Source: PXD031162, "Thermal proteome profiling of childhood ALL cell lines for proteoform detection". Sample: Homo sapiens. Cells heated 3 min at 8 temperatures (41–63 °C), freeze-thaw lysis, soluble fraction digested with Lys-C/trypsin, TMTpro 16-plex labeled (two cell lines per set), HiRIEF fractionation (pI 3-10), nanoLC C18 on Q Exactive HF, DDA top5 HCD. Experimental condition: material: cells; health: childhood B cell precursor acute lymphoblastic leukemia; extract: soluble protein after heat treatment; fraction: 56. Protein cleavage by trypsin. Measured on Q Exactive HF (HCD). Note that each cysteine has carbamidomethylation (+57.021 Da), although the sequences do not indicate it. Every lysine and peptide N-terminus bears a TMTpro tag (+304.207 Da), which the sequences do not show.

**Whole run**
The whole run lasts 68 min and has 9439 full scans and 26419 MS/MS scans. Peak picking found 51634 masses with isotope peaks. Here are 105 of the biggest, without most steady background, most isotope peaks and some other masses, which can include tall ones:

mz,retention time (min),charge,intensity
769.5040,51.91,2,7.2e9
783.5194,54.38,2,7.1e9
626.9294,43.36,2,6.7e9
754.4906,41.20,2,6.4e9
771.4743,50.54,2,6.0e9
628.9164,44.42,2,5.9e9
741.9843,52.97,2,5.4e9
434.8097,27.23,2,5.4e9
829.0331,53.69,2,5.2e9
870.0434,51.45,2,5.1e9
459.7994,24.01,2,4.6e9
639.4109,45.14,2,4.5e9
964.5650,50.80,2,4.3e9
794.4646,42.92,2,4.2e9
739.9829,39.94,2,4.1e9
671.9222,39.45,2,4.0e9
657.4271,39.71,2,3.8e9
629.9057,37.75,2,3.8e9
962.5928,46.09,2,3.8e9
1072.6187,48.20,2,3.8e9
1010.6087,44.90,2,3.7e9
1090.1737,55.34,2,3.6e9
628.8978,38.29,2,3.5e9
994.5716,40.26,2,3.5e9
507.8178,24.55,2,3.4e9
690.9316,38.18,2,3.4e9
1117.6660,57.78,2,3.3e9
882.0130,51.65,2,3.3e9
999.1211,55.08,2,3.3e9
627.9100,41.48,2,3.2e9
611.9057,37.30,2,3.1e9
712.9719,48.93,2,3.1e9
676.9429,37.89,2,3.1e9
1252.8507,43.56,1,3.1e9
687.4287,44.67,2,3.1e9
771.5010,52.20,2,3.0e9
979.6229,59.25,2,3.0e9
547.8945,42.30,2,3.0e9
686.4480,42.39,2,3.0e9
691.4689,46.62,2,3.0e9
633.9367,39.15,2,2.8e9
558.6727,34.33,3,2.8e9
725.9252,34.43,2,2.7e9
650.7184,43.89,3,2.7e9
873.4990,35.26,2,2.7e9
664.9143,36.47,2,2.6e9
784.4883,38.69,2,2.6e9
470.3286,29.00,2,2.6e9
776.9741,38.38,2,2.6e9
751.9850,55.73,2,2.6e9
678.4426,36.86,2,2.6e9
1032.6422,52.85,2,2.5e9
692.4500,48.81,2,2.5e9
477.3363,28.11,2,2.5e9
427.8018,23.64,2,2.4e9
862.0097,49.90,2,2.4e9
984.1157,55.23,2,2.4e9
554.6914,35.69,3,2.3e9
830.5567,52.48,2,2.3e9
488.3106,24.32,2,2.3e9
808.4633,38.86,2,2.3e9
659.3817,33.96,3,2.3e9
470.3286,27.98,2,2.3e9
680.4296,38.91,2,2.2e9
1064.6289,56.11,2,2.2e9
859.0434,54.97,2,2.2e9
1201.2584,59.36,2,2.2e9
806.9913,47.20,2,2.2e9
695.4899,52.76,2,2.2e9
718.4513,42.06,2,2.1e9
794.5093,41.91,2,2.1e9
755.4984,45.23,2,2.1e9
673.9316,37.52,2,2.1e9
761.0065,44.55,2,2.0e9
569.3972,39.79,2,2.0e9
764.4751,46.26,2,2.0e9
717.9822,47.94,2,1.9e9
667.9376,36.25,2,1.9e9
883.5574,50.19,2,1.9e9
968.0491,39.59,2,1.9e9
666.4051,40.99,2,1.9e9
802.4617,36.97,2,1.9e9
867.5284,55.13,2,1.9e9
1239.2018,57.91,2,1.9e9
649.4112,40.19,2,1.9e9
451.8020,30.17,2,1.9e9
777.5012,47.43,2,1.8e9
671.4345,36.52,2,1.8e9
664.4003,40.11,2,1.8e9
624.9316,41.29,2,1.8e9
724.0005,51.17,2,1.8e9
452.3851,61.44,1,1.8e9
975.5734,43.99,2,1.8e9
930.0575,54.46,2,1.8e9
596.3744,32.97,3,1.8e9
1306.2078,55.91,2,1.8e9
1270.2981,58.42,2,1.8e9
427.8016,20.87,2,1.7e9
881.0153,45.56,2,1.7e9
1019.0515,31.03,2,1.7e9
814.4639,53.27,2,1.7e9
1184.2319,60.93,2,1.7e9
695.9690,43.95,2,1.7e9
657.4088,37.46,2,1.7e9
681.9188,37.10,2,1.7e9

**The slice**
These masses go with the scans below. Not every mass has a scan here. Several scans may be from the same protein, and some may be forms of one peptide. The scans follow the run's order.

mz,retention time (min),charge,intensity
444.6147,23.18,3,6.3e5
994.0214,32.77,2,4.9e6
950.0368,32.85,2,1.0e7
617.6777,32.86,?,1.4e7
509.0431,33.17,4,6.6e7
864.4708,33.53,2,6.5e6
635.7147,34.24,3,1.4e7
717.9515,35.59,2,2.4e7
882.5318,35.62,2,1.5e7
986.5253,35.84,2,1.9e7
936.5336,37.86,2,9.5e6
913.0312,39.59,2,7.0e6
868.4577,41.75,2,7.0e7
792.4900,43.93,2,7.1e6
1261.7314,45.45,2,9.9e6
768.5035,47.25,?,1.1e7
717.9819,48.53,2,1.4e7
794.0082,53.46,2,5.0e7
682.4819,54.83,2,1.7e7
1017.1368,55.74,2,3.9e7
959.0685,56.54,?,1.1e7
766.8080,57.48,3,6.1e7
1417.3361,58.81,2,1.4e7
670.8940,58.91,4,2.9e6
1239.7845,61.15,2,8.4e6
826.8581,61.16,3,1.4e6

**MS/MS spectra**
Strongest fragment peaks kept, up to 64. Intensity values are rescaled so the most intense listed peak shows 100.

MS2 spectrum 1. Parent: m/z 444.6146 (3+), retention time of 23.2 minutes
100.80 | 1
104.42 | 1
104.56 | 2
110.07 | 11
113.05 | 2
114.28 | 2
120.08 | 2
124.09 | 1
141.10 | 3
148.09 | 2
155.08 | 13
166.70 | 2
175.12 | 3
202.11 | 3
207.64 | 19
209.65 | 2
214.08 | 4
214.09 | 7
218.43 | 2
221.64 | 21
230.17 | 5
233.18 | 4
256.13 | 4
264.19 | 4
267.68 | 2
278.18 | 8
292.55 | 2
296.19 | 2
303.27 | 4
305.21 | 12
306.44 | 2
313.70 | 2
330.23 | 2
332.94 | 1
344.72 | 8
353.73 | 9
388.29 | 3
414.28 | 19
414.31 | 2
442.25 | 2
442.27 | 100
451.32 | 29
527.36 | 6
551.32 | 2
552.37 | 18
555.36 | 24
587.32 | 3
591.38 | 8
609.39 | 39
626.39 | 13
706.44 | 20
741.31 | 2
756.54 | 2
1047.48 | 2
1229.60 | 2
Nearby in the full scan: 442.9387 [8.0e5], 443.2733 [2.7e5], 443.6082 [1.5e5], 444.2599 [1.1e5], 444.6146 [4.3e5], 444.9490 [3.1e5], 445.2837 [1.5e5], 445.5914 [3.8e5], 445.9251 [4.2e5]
Fragment annotation:
  451.32 y_1 +K
  552.37 y_2 +T
  609.39 y_3 +G
  706.44 y_4 +P
  353.73 y_4(2+)
  442.27 b_1 +H
  221.64 b_1(2+)
  555.36 b_2 +L
  278.18 b_2(2+)
  626.39 b_3 +A
  313.70 b_3(2+)
  267.68 y_2-18(2+)
  591.38 y_3-18
  296.19 y_3-18(2+)
  344.72 y_4-18(2+)
  414.28 a_1
  527.36 a_2
  155.08 internal-PG
  256.13 internal-PGT
  110.07 imm. H
  305.21 tag ion
Sequence: HLAPGTK, probability 99%
Source protein: Calcium-regulated heat-stable protein 1 (CARHSP1, Q9Y2V2)

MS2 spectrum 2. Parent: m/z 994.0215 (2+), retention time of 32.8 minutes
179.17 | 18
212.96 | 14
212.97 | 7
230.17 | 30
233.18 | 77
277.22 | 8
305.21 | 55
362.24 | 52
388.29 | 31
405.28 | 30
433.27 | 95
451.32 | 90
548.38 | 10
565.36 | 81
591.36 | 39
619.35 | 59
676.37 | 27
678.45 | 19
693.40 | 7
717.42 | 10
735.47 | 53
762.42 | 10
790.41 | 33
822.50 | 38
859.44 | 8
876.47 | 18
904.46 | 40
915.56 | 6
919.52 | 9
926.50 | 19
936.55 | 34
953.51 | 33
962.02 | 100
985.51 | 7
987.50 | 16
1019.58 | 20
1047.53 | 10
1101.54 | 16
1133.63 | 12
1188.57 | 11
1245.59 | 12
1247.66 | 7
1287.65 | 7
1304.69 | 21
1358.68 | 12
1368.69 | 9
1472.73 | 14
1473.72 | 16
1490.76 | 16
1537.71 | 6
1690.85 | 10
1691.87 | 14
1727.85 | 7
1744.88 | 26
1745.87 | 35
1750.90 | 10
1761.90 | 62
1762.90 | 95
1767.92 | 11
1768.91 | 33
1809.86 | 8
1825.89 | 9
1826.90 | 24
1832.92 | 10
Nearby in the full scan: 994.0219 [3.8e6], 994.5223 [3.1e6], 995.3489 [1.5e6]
Fragment annotation:
  451.32 y_1 +K
  565.36 y_2 +N
  678.45 y_3 +L
  735.47 y_4 +G
  822.50 y_5 +S
  936.55 y_6 +N
  1368.69 y_10
  362.24 b_1 +G
  433.27 b_2 +A
  619.35 b_3 +W
  676.37 b_4 +G
  790.41 b_5 +N
  904.46 b_6 +N
  919.52 y_6-17
  1019.58 y_7-64
  1133.63 y_8-64
  1247.66 y_9-64
  1304.69 y_10-64
  1490.76 y_11-64
  987.50 b_7-64
  1101.54 b_8-64
  1188.57 b_9-64
  1245.59 b_10-64
  1358.68 b_11-64
  1472.73 b_12-64
  405.28 a_2
  591.36 a_3
  762.42 a_5
  876.47 a_6
  962.02 precursor-64(2+)
  985.51 precursor-17(2+)
  305.21 tag ion
  1473.72 b_12-64 M+1
Sequence: GAWGNNM[Oxidation]NSGLNK, probability 99%
Source protein: Friend leukemia integration 1 transcription factor (FLI1, Q01543)

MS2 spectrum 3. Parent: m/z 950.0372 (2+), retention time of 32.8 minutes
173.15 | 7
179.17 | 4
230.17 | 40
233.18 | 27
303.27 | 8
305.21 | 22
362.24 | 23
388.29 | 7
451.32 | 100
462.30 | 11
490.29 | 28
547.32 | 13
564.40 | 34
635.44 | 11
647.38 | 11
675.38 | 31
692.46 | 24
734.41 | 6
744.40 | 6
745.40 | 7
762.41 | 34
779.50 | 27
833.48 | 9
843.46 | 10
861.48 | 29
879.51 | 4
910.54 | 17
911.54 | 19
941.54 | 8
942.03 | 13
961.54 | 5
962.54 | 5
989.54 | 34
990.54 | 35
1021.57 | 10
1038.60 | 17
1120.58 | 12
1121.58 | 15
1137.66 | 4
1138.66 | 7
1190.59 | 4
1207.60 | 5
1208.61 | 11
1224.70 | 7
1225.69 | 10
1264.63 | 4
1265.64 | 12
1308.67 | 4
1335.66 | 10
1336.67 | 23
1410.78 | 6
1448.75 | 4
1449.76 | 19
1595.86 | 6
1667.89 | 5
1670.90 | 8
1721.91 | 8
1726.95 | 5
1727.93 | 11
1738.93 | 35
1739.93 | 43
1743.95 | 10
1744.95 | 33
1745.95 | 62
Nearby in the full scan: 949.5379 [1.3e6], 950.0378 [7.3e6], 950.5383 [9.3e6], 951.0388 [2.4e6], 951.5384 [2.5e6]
Fragment annotation:
  451.32 y_1 +K
  564.40 y_2 +I
  635.44 y_3 +A
  692.46 y_4 +G
  779.50 y_5 +S
  910.54 y_6 +M
  1038.60 y_7 +Q
  1137.66 y_8 +V
  1224.70 y_9 +S
  362.24 b_1 +G
  490.29 b_2 +Q
  547.32 b_3 +G
  675.38 b_4 +Q
  762.41 b_5 +S
  861.48 b_6 +V
  989.54 b_7 +Q
  1120.58 b_8 +M
  1207.60 b_9 +S
  1264.63 b_10 +G
  1335.66 b_11 +A
  1448.75 b_12 +I
  1021.57 y_7-17
  744.40 b_5-18
  843.46 b_6-18
  1190.59 b_9-17
  462.30 a_2
  647.38 a_4
  734.41 a_5
  833.48 a_6
  961.54 a_7
  305.21 tag ion
  911.54 y_6 M+1
  962.54 a_7 M+1
  990.54 b_7 M+1
  1121.58 b_8 M+1
Sequence: GQGQSVQMSGAIK, probability 99%
Source protein: TBC1 domain family member 5 (TBC1D5, Q92609)

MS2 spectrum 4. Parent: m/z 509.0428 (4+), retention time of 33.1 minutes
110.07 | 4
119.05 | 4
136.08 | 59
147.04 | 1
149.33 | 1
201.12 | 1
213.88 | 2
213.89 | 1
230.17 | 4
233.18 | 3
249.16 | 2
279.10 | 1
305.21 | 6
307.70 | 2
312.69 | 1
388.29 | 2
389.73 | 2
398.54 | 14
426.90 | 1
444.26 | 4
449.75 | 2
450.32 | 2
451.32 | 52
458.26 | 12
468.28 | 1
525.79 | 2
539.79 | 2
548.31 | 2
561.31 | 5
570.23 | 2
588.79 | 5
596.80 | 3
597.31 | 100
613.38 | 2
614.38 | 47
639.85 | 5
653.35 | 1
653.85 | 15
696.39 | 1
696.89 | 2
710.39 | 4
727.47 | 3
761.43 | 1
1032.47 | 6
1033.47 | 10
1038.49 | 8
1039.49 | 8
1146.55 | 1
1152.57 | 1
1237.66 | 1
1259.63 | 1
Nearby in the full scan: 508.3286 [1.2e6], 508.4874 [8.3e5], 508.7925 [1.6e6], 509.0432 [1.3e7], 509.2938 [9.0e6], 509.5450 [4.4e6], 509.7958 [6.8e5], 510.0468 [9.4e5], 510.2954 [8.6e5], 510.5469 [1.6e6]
Fragment annotation:
  451.32 y_1 +K
  614.38 y_2 +Y
  307.70 y_2(2+)
  727.47 y_3 +L
  468.28 b_1 +Y
  312.69 b_2(2+) +R
  389.73 b_4(2+) +PG
  458.26 b_5(2+) +H
  539.79 b_6(2+) +Y
  597.31 b_7(2+) +D
  398.54 b_7(3+)
  653.85 b_8(2+) +I
  710.39 b_9(2+) +L
  696.39 y_9-18(2+)
  761.43 b_4-17
  449.75 b_5-17(2+)
  588.79 b_7-17(2+)
  279.10 internal-YD
  570.23 internal-PGHYD
  110.07 imm. H
  136.08 imm. Y
  305.21 tag ion
  696.89 y_9-18(2+) M+1
Sequence: YRPGHYDILYK, probability 99%
Source protein: Ubiquitin thioesterase OTUB1 (OTUB1, Q96FW1)

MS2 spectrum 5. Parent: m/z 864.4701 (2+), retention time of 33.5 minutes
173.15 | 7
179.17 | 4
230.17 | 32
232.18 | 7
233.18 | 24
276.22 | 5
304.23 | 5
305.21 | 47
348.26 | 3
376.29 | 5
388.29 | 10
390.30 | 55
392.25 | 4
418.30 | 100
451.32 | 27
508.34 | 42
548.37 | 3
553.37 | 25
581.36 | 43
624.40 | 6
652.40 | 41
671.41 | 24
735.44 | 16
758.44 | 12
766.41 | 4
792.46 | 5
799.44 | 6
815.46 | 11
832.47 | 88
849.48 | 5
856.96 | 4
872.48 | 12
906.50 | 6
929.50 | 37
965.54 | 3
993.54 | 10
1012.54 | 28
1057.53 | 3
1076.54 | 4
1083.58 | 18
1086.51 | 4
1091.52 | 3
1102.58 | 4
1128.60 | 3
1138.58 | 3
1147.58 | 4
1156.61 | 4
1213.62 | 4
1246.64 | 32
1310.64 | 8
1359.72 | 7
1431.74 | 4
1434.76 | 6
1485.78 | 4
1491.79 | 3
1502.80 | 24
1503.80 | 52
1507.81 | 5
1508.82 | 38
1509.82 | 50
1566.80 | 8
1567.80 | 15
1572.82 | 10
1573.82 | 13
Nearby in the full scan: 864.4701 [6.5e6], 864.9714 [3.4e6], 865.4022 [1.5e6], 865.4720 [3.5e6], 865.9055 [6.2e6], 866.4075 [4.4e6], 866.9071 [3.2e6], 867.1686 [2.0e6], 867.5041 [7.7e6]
Fragment annotation:
  451.32 y_1 +K
  508.34 y_2 +G
  671.41 y_3 +Y
  758.44 y_4 +S
  815.46 y_5 +G
  872.48 y_6 +G
  929.50 y_7 +G
  1076.54 y_8 +M[Oxidation]
  1147.58 y_9 +A
  1310.64 y_10 +Y
  418.30 b_1 +I
  581.36 b_2 +Y
  652.40 b_3 +A
  799.44 b_4 +M[Oxidation]
  1057.53 b_8
  1012.54 y_8-64
  1083.58 y_9-64
  1246.64 y_10-64
  735.44 b_4-64
  792.46 b_5-64
  849.48 b_6-64
  906.50 b_7-64
  993.54 b_8-64
  1213.62 b_10-64
  390.30 a_1
  553.37 a_2
  624.40 a_3
  832.47 precursor-64(2+)
  305.21 tag ion
Sequence: IYAM[Oxidation]GGGSYGK, probability 99%
Source protein: Gigaxonin (GAN, Q9H2C0)

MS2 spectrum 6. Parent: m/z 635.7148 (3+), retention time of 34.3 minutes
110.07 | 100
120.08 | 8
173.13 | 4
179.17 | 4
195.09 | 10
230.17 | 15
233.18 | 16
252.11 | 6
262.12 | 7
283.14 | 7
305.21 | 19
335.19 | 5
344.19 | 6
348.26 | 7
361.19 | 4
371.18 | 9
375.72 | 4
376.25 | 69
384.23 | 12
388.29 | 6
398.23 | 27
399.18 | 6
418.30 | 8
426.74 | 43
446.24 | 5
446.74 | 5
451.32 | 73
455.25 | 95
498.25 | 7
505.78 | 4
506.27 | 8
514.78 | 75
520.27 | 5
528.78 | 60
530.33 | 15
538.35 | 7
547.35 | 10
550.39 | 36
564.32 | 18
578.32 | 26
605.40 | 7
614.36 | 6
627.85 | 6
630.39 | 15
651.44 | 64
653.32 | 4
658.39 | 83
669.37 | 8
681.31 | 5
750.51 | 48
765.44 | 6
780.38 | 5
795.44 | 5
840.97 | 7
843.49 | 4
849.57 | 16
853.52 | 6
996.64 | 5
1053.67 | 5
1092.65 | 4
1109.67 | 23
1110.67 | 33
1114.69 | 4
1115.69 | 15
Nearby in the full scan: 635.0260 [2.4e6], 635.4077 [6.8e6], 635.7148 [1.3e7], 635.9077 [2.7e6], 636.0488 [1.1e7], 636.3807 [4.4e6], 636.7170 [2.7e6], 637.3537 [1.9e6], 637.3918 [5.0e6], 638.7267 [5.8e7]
Fragment annotation:
  451.32 y_1 +K
  550.39 y_2 +V
  651.44 y_3 +T
  750.51 y_4 +V
  849.57 y_5 +V
  996.64 y_6 +F
  1053.67 y_7 +G
  765.44 y_12(2+)
  376.25 b_1 +A
  530.33 b_3 +PG
  658.39 b_4 +Q
  795.44 b_5 +H
  398.23 b_5(2+)
  426.74 b_6(2+) +G
  455.25 b_7(2+) +G
  528.78 b_8(2+) +F
  578.32 b_9(2+) +V
  627.85 b_10(2+) +V
  446.24 b_7-18(2+)
  446.74 b_7-17(2+)
  520.27 b_8-17(2+)
  669.37 b_11-18(2+)
  348.26 a_1
  630.39 a_4
  195.09 internal-HG
  252.11 internal-HGG
  262.12 internal-GGF
  283.14 internal-PGQ
  361.19 internal-GGFV
  399.18 internal-HGGF
  110.07 imm. H
  120.08 imm. F
  305.21 tag ion
Sequence: APGQHGGFVVTVK, probability 99%
Source protein: SWI/SNF-related matrix-associated actin-dependent regulator of chromatin subfamily E member 1-related (HMG20B, Q9P0W2)

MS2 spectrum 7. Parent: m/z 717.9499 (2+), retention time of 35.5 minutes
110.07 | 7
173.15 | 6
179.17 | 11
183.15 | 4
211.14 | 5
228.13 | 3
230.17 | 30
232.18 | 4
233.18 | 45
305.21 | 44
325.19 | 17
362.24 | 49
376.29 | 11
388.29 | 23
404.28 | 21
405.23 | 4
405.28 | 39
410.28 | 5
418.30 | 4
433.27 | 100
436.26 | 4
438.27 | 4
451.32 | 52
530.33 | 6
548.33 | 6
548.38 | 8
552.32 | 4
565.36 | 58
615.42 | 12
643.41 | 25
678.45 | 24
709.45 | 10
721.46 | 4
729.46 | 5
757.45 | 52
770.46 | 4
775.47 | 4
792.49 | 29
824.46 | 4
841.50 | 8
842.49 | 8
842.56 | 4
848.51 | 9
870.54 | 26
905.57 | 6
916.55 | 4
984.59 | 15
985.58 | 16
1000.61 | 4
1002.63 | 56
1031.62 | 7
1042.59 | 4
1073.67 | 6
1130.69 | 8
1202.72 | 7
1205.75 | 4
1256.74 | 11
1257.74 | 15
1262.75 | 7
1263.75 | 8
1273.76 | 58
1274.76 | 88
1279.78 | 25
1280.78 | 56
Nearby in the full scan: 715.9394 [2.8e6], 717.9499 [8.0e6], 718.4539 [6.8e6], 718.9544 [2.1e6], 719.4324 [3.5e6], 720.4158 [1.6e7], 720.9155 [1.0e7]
Fragment annotation:
  451.32 y_1 +K
  565.36 y_2 +N
  678.45 y_3 +I
  792.49 y_4 +N
  905.57 y_5 +L
  1002.63 y_6 +P
  1073.67 y_7 +A
  362.24 b_1 +G
  433.27 b_2 +A
  530.33 b_3 +P
  643.41 b_4 +L
  757.45 b_5 +N
  870.54 b_6 +I
  984.59 b_7 +N
  548.33 y_2-17
  775.47 y_4-17
  405.28 a_2
  615.42 a_4
  729.46 a_5
  183.15 internal-PL-28
  211.14 internal-PL
  228.13 internal-LN
  325.19 internal-PLN
  438.27 internal-PLNI
  552.32 internal-PLNIN
  305.21 tag ion
  985.58 b_7 M+1
Sequence: GAPLNINK, probability 99%
Source protein: TBC1 domain family member 5 (TBC1D5, Q92609)

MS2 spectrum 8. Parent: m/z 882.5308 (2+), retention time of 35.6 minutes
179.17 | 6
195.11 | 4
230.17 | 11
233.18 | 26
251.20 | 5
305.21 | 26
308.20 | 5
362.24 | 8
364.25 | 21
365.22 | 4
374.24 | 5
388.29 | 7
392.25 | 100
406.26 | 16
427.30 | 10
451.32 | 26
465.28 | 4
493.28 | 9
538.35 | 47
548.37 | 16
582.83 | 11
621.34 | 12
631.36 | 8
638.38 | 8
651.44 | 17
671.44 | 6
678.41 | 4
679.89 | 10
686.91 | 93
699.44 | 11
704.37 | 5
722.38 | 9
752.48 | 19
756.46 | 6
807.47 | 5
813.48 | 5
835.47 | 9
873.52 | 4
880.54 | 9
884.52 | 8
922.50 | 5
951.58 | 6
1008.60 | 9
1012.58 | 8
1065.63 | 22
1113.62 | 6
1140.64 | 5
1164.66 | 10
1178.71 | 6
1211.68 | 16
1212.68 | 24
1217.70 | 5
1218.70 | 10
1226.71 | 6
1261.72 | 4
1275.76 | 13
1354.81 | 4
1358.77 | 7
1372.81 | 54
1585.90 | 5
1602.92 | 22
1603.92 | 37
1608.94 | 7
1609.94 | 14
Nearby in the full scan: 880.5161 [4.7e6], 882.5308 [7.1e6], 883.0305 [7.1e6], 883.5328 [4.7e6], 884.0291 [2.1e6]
Fragment annotation:
  451.32 y_1 +K
  538.35 y_2 +S
  651.44 y_3 +I
  752.48 y_4 +T
  880.54 y_5 +Q
  951.58 y_6 +A
  1008.60 y_7 +G
  1065.63 y_8 +G
  1178.71 y_9 +L
  1275.76 y_10 +P
  638.38 y_10(2+)
  1372.81 y_11 +P
  686.91 y_11(2+)
  392.25 b_1 +S
  699.44 b_4 +PPL
  756.46 b_5 +G
  813.48 b_6 +G
  884.52 b_7 +A
  1012.58 b_8 +Q
  1113.62 b_9 +T
  1226.71 b_10 +I
  1354.81 y_11-18
  364.25 a_1
  671.44 a_4
  873.52 precursor-18(2+)
  195.11 internal-PP
  308.20 internal-PPL
  365.22 internal-PPLG
  493.28 internal-PPLGGA
  305.21 tag ion
Sequence: SPPLGGAQTISK, probability 99%
Source protein: Friend leukemia integration 1 transcription factor (FLI1, Q01543)

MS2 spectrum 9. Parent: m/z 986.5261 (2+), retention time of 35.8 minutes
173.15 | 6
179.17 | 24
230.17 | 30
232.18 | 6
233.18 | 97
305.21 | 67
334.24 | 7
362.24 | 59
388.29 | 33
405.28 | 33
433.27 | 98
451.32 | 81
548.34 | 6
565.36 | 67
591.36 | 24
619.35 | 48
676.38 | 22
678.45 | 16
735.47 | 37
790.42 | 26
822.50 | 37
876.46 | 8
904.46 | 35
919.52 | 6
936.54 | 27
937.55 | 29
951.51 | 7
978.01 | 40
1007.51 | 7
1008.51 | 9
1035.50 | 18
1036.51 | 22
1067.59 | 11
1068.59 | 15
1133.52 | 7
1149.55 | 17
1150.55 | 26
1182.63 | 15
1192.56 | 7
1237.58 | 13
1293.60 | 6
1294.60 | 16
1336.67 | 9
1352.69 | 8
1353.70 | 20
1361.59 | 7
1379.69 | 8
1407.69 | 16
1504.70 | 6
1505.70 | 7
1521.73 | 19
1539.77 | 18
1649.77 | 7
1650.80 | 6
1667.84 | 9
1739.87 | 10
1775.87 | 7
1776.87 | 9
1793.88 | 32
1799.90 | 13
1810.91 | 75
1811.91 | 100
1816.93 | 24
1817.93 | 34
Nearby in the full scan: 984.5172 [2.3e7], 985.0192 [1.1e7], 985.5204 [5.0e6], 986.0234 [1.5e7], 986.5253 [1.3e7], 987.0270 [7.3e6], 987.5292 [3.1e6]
Fragment annotation:
  451.32 y_1 +K
  565.36 y_2 +N
  678.45 y_3 +L
  735.47 y_4 +G
  822.50 y_5 +S
  936.54 y_6 +N
  1067.59 y_7 +M
  1352.69 y_10 +GNN
  362.24 b_1 +G
  433.27 b_2 +A
  619.35 b_3 +W
  676.38 b_4 +G
  790.42 b_5 +N
  904.46 b_6 +N
  1035.50 b_7 +M
  1149.55 b_8 +N
  1293.60 b_10 +SG
  548.34 y_2-17
  919.52 y_6-17
  334.24 a_1
  405.28 a_2
  591.36 a_3
  876.46 a_6
  1007.51 a_7
  305.21 tag ion
  937.55 y_6 M+1
  1008.51 a_7 M+1
  1036.51 b_7 M+1
  1068.59 y_7 M+1
  1150.55 b_8 M+1
  1294.60 b_10 M+1
  1353.70 y_10 M+1
Sequence: GAWGNNMNSGLNK at M+1, probability 99%
Source protein: Friend leukemia integration 1 transcription factor (FLI1, Q01543)

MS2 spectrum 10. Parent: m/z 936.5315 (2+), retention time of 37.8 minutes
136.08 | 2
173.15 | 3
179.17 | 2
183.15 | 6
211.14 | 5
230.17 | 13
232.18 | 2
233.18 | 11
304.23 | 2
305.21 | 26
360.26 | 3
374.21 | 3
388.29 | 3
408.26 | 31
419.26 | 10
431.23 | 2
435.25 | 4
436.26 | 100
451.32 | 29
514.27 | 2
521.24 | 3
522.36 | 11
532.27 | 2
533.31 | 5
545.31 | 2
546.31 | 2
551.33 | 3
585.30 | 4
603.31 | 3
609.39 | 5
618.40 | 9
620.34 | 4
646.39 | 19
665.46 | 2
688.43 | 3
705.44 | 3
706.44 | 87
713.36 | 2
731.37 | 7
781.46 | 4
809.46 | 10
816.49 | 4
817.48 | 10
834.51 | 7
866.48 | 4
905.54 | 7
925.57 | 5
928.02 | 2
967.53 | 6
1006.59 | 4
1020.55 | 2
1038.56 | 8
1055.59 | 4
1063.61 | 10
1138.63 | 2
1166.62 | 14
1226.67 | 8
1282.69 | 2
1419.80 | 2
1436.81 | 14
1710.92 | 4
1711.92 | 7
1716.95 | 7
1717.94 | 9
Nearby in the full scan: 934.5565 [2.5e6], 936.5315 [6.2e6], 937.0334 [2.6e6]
Fragment annotation:
  451.32 y_1 +K
  522.36 y_2 +A
  609.39 y_3 +S
  706.44 y_4 +P
  834.51 y_5 +Q
  905.54 y_6 +A
  1006.59 y_7 +T
  1063.61 y_8 +G
  1226.67 y_9 +Y
  1436.81 y_11 +PI
  436.26 b_1 +M
  533.31 b_2 +P
  646.39 b_3 +I
  809.46 b_4 +Y
  866.48 b_5 +G
  967.53 b_6 +T
  1038.56 b_7 +A
  1166.62 b_8 +Q
  688.43 y_4-18
  816.49 y_5-18
  817.48 y_5-17
  1020.55 b_7-18
  408.26 a_1
  618.40 a_3
  781.46 a_4
  1138.63 a_8
  928.02 precursor-17(2+)
  183.15 internal-PI-28
  211.14 internal-PI
  374.21 internal-PIY
  431.23 internal-PIYG
  532.27 internal-PIYGT
  603.31 internal-PIYGTA
  136.08 imm. Y
  305.21 tag ion
Sequence: MPIYGTAQPSAK, probability 99%
Source protein: Paladin (PALD1, Q9ULE6)

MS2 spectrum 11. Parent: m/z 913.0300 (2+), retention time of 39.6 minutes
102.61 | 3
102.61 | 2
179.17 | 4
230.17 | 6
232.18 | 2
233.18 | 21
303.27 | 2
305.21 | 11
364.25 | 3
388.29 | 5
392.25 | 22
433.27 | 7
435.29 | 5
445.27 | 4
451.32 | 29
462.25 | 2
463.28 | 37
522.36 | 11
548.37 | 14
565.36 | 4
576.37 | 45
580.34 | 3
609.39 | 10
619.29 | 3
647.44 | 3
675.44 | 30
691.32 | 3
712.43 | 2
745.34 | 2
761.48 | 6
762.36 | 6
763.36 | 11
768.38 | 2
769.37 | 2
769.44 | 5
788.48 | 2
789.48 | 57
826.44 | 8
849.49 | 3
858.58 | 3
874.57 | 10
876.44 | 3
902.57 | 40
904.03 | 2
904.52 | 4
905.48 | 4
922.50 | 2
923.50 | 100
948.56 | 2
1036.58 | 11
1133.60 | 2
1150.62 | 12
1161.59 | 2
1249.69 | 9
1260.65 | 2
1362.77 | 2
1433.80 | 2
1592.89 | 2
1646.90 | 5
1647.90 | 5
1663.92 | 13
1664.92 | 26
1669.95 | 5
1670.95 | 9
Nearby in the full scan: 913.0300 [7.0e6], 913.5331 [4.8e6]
Fragment annotation:
  451.32 y_1 +K
  565.36 y_2 +N
  712.43 y_3 +F
  849.49 y_4 +H
  948.56 y_5 +V
  433.27 b_1 +Q
  580.34 b_2 +F
  904.03 precursor-18(2+)
  904.52 precursor-17(2+)
  305.21 tag ion
Sequence: QFPVTVHFNK, probability 70% / other, probability 30%
Source protein: Probable ATP-dependent RNA helicase DHX37 (DHX37, Q8IY37), if the peptide is right

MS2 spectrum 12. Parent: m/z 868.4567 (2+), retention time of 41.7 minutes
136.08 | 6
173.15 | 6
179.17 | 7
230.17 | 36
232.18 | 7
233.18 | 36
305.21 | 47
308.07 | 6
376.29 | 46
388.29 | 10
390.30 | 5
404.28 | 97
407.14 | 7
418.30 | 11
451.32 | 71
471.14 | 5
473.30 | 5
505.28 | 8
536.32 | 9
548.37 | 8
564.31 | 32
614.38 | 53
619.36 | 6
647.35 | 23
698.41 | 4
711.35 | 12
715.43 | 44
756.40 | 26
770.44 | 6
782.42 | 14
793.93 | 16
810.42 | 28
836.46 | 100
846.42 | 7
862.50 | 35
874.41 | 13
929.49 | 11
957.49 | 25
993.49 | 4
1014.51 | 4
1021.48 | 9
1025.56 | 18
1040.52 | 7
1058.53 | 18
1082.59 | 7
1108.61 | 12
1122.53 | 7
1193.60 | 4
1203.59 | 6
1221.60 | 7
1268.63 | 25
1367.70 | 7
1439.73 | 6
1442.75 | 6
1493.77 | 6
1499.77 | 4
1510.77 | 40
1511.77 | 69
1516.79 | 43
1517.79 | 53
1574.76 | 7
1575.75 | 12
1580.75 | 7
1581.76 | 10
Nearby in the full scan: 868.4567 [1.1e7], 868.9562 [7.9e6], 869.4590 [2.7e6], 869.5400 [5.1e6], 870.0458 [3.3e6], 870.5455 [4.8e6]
Fragment annotation:
  451.32 y_1 +K
  614.38 y_2 +Y
  715.43 y_3 +T
  862.50 y_4 +F
  1025.56 y_5 +Y
  404.28 b_1 +V
  564.31 b_2 +C
  711.35 b_3 +M[Oxidation]
  874.41 b_4 +Y
  1021.48 b_5 +F
  1122.53 b_6 +T
  698.41 y_3-17
  1268.63 y_7-64
  647.35 b_3-64
  810.42 b_4-64
  957.49 b_5-64
  1058.53 b_6-64
  1221.60 b_7-64
  376.29 a_1
  536.32 a_2
  846.42 a_4
  993.49 a_5
  836.46 precursor-64(2+)
  471.14 internal-CM[Oxidation]Y
  136.08 imm. Y
  305.21 tag ion
Sequence: VCM[Oxidation]YFTYK, probability 99%
Source protein: Elongin-C (ELOC, Q15369)

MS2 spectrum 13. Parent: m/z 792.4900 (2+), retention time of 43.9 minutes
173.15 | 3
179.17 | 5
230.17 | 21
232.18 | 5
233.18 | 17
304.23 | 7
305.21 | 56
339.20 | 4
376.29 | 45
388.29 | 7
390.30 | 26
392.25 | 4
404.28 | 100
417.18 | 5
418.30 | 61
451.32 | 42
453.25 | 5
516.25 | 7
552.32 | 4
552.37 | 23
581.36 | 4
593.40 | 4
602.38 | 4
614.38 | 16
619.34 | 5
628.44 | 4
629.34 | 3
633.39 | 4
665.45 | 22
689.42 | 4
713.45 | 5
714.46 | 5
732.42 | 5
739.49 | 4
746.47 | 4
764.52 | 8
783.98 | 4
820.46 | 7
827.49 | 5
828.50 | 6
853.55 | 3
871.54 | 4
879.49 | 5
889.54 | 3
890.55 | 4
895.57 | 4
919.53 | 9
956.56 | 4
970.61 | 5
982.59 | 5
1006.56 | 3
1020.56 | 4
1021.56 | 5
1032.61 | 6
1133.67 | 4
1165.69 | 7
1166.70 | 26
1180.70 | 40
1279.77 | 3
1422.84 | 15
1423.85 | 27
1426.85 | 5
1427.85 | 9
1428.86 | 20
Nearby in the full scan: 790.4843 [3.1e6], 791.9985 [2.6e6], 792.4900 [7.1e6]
Fragment annotation:
  451.32 y_1 +K
  552.37 y_2 +T
  665.45 y_3 +L
  764.52 y_4 +V
  895.57 y_5 +M
  982.59 y_6 +S
  1180.70 y_8 +PT
  404.28 b_1 +V
  602.38 b_3 +PT
  689.42 b_4 +S
  820.46 b_5 +M
  919.53 b_6 +V
  1032.61 b_7 +L
  1133.67 b_8 +T
  376.29 a_1
  783.98 precursor-17(2+)
  417.18 internal-PTSM
  516.25 internal-PTSMV
  629.34 internal-PTSMVL
  305.21 tag ion
Sequence: VPTSMVLTK, probability 99%
Source protein: Mitochondrial antiviral-signaling protein (MAVS, Q7Z434)

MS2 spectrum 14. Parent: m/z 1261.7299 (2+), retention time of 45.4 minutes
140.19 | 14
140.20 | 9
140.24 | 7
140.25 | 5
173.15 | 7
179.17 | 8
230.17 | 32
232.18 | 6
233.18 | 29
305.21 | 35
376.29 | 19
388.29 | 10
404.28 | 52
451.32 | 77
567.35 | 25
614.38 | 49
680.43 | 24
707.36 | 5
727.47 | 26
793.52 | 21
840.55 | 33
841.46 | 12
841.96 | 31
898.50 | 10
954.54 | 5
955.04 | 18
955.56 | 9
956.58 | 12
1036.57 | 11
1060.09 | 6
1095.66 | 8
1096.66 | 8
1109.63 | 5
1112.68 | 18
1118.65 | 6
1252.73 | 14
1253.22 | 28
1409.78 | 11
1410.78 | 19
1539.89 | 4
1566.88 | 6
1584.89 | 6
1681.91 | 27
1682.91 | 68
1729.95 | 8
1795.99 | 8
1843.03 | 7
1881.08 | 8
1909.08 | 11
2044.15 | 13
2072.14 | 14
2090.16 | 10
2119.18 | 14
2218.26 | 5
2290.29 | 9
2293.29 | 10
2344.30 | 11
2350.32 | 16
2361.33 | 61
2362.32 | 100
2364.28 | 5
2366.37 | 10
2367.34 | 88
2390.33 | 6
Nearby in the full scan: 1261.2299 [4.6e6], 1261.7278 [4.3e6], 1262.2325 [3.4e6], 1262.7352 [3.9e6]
Fragment annotation:
  451.32 y_1 +K
  614.38 y_2 +Y
  727.47 y_3 +L
  840.55 y_4 +I
  1118.65 y_6 +YD
  1409.78 y_9 +PGH
  404.28 b_1 +V
  567.35 b_2 +Y
  680.43 b_3 +L
  793.52 b_4 +L
  956.58 b_5 +Y
  1112.68 b_6 +R
  1566.88 b_10
  1681.91 b_11 +D
  841.46 b_11(2+)
  954.54 b_13(2+) +IL
  1095.66 b_6-17
  376.29 a_1
  305.21 tag ion
  841.96 b_11(2+) M+1
  955.04 b_13(2+) M+1
  1096.66 b_6-17 M+1
  1410.78 y_9 M+1
  1682.91 b_11 M+1
Sequence: VYLLYRPGHYDILYK at M+1, probability 99%
Source protein: Ubiquitin thioesterase OTUB1 (OTUB1, Q96FW1)

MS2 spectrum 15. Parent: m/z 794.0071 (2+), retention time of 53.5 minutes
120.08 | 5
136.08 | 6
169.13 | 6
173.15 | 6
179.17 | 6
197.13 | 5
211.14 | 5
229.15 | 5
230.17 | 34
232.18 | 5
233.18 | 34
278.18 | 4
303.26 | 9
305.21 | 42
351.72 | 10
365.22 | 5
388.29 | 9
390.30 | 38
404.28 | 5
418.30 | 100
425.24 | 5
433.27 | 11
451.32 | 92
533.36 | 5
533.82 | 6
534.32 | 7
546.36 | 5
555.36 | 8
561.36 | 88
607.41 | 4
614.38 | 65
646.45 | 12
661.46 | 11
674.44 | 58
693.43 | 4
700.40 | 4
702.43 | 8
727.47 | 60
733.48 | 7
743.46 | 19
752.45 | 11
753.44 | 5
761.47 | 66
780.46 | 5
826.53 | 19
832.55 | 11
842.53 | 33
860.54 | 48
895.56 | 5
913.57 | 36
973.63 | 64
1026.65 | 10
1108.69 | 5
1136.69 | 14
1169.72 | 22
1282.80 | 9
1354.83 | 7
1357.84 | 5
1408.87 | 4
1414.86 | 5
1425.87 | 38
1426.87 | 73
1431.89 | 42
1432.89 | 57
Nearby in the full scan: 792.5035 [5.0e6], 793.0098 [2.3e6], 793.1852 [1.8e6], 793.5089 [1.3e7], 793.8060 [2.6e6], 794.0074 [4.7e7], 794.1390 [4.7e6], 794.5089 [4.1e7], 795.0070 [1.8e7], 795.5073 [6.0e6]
Fragment annotation:
  451.32 y_1 +K
  614.38 y_2 +Y
  727.47 y_3 +L
  826.53 y_4 +V
  913.57 y_5 +S
  1026.65 y_6 +L
  1169.72 y_7 +E[Methyl]
  418.30 b_1 +L
  561.36 b_2 +E[Methyl]
  674.44 b_3 +L
  761.47 b_4 +S
  860.54 b_5 +V
  973.63 b_6 +L
  1136.69 b_7 +Y
  895.56 y_5-18
  743.46 b_4-18
  842.53 b_5-18
  390.30 a_1
  533.36 a_2
  646.45 a_3
  733.48 a_4
  832.55 a_5
  1108.69 a_7
  136.08 imm. Y
  305.21 tag ion
Sequence: LE[Methyl]LSVLYK, probability 90%
Source protein: Ubiquitin thioesterase OTUB1 (OTUB1, Q96FW1)

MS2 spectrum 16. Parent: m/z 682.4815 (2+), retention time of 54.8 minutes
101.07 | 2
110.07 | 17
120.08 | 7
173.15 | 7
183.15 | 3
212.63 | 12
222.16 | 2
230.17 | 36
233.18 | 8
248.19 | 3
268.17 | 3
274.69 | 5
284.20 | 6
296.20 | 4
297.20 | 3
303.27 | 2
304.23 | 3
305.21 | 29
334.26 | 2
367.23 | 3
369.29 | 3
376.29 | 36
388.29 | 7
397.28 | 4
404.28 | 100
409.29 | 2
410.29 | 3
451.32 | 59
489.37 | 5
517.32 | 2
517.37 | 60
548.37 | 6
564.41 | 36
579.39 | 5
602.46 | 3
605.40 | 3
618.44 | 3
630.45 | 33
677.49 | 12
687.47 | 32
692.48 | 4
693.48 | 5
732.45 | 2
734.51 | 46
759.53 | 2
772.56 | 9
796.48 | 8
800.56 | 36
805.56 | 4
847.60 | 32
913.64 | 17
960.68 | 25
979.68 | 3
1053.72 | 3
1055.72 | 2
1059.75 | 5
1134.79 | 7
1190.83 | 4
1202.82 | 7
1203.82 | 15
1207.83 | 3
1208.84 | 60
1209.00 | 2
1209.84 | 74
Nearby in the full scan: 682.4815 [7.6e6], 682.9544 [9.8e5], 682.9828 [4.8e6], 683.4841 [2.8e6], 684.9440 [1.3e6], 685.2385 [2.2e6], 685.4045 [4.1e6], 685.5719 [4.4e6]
Fragment annotation:
  451.32 y_1 +K
  564.41 y_2 +L
  677.49 y_3 +L
  734.51 y_4 +G
  847.60 y_5 +L
  960.68 y_6 +I
  404.28 b_1 +V
  517.37 b_2 +I
  630.45 b_3 +L
  687.47 b_4 +G
  800.56 b_5 +L
  913.64 b_6 +L
  376.29 a_1
  489.37 a_2
  602.46 a_3
  772.56 a_5
  284.20 internal-ILG
  397.28 internal-ILGL
  305.21 tag ion
Sequence: VILGLLK, probability 95%
Source protein: Annexin A2 (ANXA2, P07355) (or a close relative)

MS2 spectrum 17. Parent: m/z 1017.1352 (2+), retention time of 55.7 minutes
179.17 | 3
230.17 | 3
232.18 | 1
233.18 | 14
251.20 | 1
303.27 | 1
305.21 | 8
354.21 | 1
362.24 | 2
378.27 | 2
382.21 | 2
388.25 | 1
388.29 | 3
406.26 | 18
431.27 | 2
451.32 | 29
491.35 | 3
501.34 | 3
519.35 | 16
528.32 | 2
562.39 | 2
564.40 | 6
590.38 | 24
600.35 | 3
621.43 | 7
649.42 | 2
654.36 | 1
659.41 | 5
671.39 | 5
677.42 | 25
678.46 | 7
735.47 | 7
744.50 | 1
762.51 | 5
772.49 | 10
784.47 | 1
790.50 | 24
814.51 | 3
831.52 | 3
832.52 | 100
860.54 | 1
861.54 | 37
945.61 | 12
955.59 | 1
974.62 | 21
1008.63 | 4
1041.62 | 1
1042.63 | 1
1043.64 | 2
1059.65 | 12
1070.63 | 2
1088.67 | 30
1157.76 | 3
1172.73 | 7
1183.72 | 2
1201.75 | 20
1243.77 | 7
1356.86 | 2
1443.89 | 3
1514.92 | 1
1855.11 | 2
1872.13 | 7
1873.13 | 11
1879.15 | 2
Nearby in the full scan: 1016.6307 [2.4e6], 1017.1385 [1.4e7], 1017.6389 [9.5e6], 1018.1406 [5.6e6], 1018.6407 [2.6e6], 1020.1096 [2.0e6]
Fragment annotation:
  451.32 y_1 +K
  564.40 y_2 +L
  621.43 y_3 +G
  735.47 y_5 +GG
  832.52 y_6 +P
  945.61 y_7 +L
  1059.65 y_8 +N
  1172.73 y_9 +L
  1243.77 y_10 +A
  1356.86 y_11 +L
  1443.89 y_12 +S
  1514.92 y_13 +A
  814.51 y_14(2+) +L
  406.26 b_1 +T
  519.35 b_2 +L
  590.38 b_3 +A
  677.42 b_4 +S
  790.50 b_5 +L
  861.54 b_6 +A
  974.62 b_7 +L
  1088.67 b_8 +N
  1201.75 b_9 +L
  1042.63 y_8-17
  501.34 b_2-18
  659.41 b_4-18
  772.49 b_5-18
  378.27 a_1
  491.35 a_2
  562.39 a_3
  649.42 a_4
  762.51 a_5
  1008.63 precursor-17(2+)
  382.21 internal-NLPG
  305.21 tag ion
Sequence: TLASLALNLPGGGLK, probability 99%
Source protein: Rho guanine nucleotide exchange factor 18 (ARHGEF18, Q6ZSZ5)

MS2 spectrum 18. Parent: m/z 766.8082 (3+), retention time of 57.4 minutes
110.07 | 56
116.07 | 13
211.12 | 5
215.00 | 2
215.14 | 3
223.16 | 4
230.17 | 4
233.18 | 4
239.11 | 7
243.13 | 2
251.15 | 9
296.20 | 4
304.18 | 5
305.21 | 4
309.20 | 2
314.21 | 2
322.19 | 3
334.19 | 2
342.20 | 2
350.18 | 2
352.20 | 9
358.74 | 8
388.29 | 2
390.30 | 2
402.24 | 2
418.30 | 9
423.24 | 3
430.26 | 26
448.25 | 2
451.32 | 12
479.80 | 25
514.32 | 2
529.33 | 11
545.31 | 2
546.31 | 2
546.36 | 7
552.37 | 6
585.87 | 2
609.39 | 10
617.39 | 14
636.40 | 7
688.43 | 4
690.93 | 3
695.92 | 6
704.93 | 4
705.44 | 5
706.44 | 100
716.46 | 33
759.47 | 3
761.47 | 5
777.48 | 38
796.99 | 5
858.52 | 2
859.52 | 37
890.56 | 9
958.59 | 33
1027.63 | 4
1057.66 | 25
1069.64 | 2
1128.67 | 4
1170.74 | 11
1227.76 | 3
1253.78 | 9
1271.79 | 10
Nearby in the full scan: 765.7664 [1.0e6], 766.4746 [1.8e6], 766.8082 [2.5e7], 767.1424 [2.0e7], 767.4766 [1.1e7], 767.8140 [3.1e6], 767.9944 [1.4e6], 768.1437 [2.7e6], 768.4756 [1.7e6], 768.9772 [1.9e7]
Against scan 1, the neutral mass is about 966.58 Da heavier. Shared peaks include scan 1's y_1, y_2, y_3 and y_4. Shifted by that mass, divided by the ion's charge: that scan's b_1(2+) to 704.93 (b_10(2+) here), b_2(2+) to 761.47 (b_11(2+) here), b_3(2+) to 796.99 (b_12(2+) here).
Fragment annotation:
  451.32 y_1 +K
  552.37 y_2 +T
  609.39 y_3 +G
  706.44 y_4 +P
  777.48 y_5 +A
  890.56 y_6 +L
  1027.63 y_7 +H
  514.32 y_7(2+)
  1128.67 y_8 +T
  418.30 b_1 +L
  546.36 b_2 +Q
  617.39 b_3 +A
  716.46 b_4 +V
  859.52 b_5 +E[Methyl]
  958.59 b_6 +V
  1057.66 b_7 +V
  1170.74 b_8 +I
  1271.79 b_9 +T
  704.93 b_10(2+) +H
  761.47 b_11(2+) +L
  796.99 b_12(2+) +A
  688.43 y_4-18
  759.47 y_5-18
  529.33 b_2-17
  1253.78 b_9-18
  695.92 b_10-18(2+)
  390.30 a_1
  211.12 internal-TH-28
  215.14 internal-IT
  223.16 internal-HL-28
  239.11 internal-TH
  243.13 internal-VE[Methyl]
  251.15 internal-HL
  296.20 internal-VIT-18
  314.21 internal-VIT
  322.19 internal-HLA
  334.19 internal-ITH-18
  342.20 internal-VE[Methyl]V
  352.20 internal-ITH
  423.24 internal-THLA
  110.07 imm. H
  305.21 tag ion
Sequence: LQAVE[Methyl]VVITHLAPGTK, probability 90%
Source protein: Calcium-regulated heat-stable protein 1 (CARHSP1, Q9Y2V2)

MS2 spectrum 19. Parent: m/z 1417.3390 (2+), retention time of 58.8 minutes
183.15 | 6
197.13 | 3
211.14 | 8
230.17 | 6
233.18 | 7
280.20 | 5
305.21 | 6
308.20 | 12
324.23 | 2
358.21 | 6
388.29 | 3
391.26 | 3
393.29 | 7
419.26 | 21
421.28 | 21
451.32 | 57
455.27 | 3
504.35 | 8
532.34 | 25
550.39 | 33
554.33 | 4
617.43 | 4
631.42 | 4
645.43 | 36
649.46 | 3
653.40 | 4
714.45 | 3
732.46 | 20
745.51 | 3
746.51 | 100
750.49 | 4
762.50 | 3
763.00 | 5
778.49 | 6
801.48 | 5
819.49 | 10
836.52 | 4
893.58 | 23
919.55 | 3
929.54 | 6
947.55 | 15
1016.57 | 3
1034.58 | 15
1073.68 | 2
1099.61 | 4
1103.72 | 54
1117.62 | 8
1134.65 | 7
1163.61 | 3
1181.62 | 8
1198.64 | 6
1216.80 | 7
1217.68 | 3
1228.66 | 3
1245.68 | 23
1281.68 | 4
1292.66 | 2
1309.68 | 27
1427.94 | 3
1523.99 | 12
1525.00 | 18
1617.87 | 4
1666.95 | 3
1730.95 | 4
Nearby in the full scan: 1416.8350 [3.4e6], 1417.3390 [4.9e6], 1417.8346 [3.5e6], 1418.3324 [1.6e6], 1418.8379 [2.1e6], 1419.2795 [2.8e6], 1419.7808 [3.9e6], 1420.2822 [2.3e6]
Fragment annotation: none made
Sequence: not identified

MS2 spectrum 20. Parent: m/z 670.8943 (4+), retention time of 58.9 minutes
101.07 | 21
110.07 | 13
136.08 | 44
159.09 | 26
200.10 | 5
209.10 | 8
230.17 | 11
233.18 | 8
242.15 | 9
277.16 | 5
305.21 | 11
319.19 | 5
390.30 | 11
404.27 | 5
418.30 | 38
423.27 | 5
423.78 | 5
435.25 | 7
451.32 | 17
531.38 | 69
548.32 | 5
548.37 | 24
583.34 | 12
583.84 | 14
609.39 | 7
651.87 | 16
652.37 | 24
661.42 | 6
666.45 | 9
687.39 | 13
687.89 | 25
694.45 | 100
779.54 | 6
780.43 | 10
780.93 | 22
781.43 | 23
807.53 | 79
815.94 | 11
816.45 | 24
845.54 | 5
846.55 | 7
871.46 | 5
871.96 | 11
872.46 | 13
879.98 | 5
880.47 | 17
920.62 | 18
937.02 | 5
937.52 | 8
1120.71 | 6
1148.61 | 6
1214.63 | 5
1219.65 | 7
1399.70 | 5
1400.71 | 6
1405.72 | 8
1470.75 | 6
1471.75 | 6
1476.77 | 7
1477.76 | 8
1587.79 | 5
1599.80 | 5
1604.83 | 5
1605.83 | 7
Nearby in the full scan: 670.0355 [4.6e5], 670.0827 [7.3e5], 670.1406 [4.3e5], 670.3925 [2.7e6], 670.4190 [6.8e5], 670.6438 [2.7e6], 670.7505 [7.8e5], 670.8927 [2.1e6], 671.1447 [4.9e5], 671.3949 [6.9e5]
Fragment annotation:
  451.32 y_1 +K
  548.37 y_2 +P
  583.34 y_7(2+)
  651.87 y_8(2+) +H
  687.39 y_9(2+) +A
  780.43 y_10(2+) +W
  815.94 y_11(2+) +A
  879.98 y_12(2+) +Q
  418.30 b_1 +I
  531.38 b_2 +L
  694.45 b_3 +Y
  807.53 b_4 +L
  920.62 b_5 +I
  871.46 y_12-17(2+)
  390.30 a_1
  666.45 a_3
  779.54 a_4
  200.10 internal-QA
  209.10 internal-AH
  242.15 internal-IQ
  277.16 internal-LY
  101.07 imm. Q
  110.07 imm. H
  136.08 imm. Y
  159.09 imm. W
  305.21 tag ion
  583.84 y_7(2+) M+1
  652.37 y_8(2+) M+1
  687.89 y_9(2+) M+1
  780.93 y_10(2+) M+1
  781.43 y_10(2+) M+2
  816.45 y_11(2+) M+1
  871.96 y_12-17(2+) M+1
  872.46 y_12-17(2+) M+2
  880.47 y_12(2+) M+1
Sequence: ILYLIQAWAHAFRNEPK at M+2, probability 99%
Source protein: Hepatocyte growth factor-regulated tyrosine kinase substrate (HGS, O14964)

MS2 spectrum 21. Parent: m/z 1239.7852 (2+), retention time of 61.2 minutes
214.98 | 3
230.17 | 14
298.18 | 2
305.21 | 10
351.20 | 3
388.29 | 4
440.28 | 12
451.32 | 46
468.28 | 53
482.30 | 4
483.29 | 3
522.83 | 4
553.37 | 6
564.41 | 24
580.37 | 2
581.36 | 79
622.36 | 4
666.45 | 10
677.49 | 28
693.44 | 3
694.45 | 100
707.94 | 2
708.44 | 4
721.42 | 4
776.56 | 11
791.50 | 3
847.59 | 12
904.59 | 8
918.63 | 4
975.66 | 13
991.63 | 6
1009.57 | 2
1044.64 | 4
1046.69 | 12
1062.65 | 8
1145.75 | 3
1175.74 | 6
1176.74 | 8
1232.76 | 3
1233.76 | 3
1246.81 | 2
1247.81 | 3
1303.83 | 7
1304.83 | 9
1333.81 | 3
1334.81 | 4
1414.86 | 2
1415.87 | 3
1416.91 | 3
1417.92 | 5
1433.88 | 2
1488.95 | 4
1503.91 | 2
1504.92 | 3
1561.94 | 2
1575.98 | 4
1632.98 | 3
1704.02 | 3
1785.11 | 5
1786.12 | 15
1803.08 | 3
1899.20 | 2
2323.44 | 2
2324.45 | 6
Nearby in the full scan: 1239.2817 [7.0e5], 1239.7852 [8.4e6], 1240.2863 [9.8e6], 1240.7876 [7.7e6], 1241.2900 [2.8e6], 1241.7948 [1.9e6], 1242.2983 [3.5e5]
Fragment annotation:
  451.32 y_1 +K
  564.41 y_2 +L
  677.49 y_3 +L
  776.56 y_4 +V
  847.59 y_5 +A
  918.63 y_6 +A
  975.66 y_7 +G
  1046.69 y_8 +A
  1145.75 y_9 +V
  1246.81 y_10 +T
  1303.83 y_11 +G
  1416.91 y_12 +L
  1785.11 y_16
  468.28 b_1 +Y
  581.36 b_2 +L
  694.45 b_3 +L
  791.50 b_4 +P
  904.59 b_5 +L
  991.63 b_6 +S
  1062.65 b_7 +A
  1175.74 b_8 +L
  1232.76 b_9 +G
  1333.81 b_10 +T
  1503.91 b_12 +VA
  1044.64 b_7-18
  1414.86 b_11-18
  440.28 a_1
  553.37 a_2
  666.45 a_3
  298.18 internal-PLS
  482.30 internal-PLSAL
  305.21 tag ion
  1176.74 b_8 M+1
  1233.76 b_9 M+1
  1247.81 y_10 M+1
  1304.83 y_11 M+1
  1334.81 b_10 M+1
  1415.87 b_11-18 M+1
  1417.92 y_12 M+1
  1504.92 b_12 M+1
Sequence: YLLPLSALGTVAGAAVLLK, probability 99%
Source protein: Retinol dehydrogenase 13 (RDH13, Q8NBN7)

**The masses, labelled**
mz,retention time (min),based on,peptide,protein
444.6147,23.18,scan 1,HLAPGTK,CARHSP1
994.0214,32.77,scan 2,GAWGNNM[Oxidation]NSGLNK,FLI1
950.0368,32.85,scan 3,GQGQSVQMSGAIK,TBC1D5
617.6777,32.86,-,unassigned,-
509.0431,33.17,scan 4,YRPGHYDILYK,OTUB1
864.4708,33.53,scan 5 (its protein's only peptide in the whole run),IYAM[Oxidation]GGGSYGK,GAN (rests on one peptide)
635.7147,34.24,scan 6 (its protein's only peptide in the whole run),APGQHGGFVVTVK,HMG20B (rests on one peptide)
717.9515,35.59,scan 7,GAPLNINK,TBC1D5
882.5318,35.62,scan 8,SPPLGGAQTISK,FLI1
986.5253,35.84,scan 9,GAWGNNMNSGLNK at M+1,FLI1
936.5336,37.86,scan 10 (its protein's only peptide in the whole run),MPIYGTAQPSAK,PALD1 (rests on one peptide)
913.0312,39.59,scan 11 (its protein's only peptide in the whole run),QFPVTVHFNK (uncertain),"DHX37, if the peptide is right (rests on one peptide)"
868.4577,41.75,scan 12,VCM[Oxidation]YFTYK,ELOC
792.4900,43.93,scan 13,VPTSMVLTK,MAVS
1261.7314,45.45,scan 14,VYLLYRPGHYDILYK at M+1,OTUB1
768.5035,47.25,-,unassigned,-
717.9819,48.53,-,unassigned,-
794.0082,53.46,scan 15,LE[Methyl]LSVLYK,OTUB1
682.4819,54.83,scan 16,VILGLLK,ANXA2 (or a close relative)
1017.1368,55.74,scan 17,TLASLALNLPGGGLK,ARHGEF18
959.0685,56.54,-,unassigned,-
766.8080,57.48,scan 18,LQAVE[Methyl]VVITHLAPGTK,CARHSP1
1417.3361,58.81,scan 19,unassigned,-
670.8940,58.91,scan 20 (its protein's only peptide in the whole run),ILYLIQAWAHAFRNEPK at M+2,HGS (rests on one peptide)
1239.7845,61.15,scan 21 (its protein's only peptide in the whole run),YLLPLSALGTVAGAAVLLK,RDH13 (rests on one peptide)
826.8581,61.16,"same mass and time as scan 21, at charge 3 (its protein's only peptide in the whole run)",YLLPLSALGTVAGAAVLLK,RDH13 (rests on one peptide)

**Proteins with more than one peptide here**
- Scans 1 and 18: 2 peptides of Calcium-regulated heat-stable protein 1 (CARHSP1, Q9Y2V2). These scans cover residues 121-136 of its 147 residues.
- Scans 2, 8 and 9: 2 peptides of Friend leukemia integration 1 transcription factor (FLI1, Q01543). These scans cover residues 228-252 of its 452 residues.
- Scans 3 and 7: 2 peptides of TBC1 domain family member 5 (TBC1D5, Q92609). These scans cover residues 449-456 and 685-697 of its 795 residues.
- Scans 4, 14 and 15: 3 peptides of Ubiquitin thioesterase OTUB1 (OTUB1, Q96FW1). These scans cover residues 52-59 and 257-271 of its 271 residues.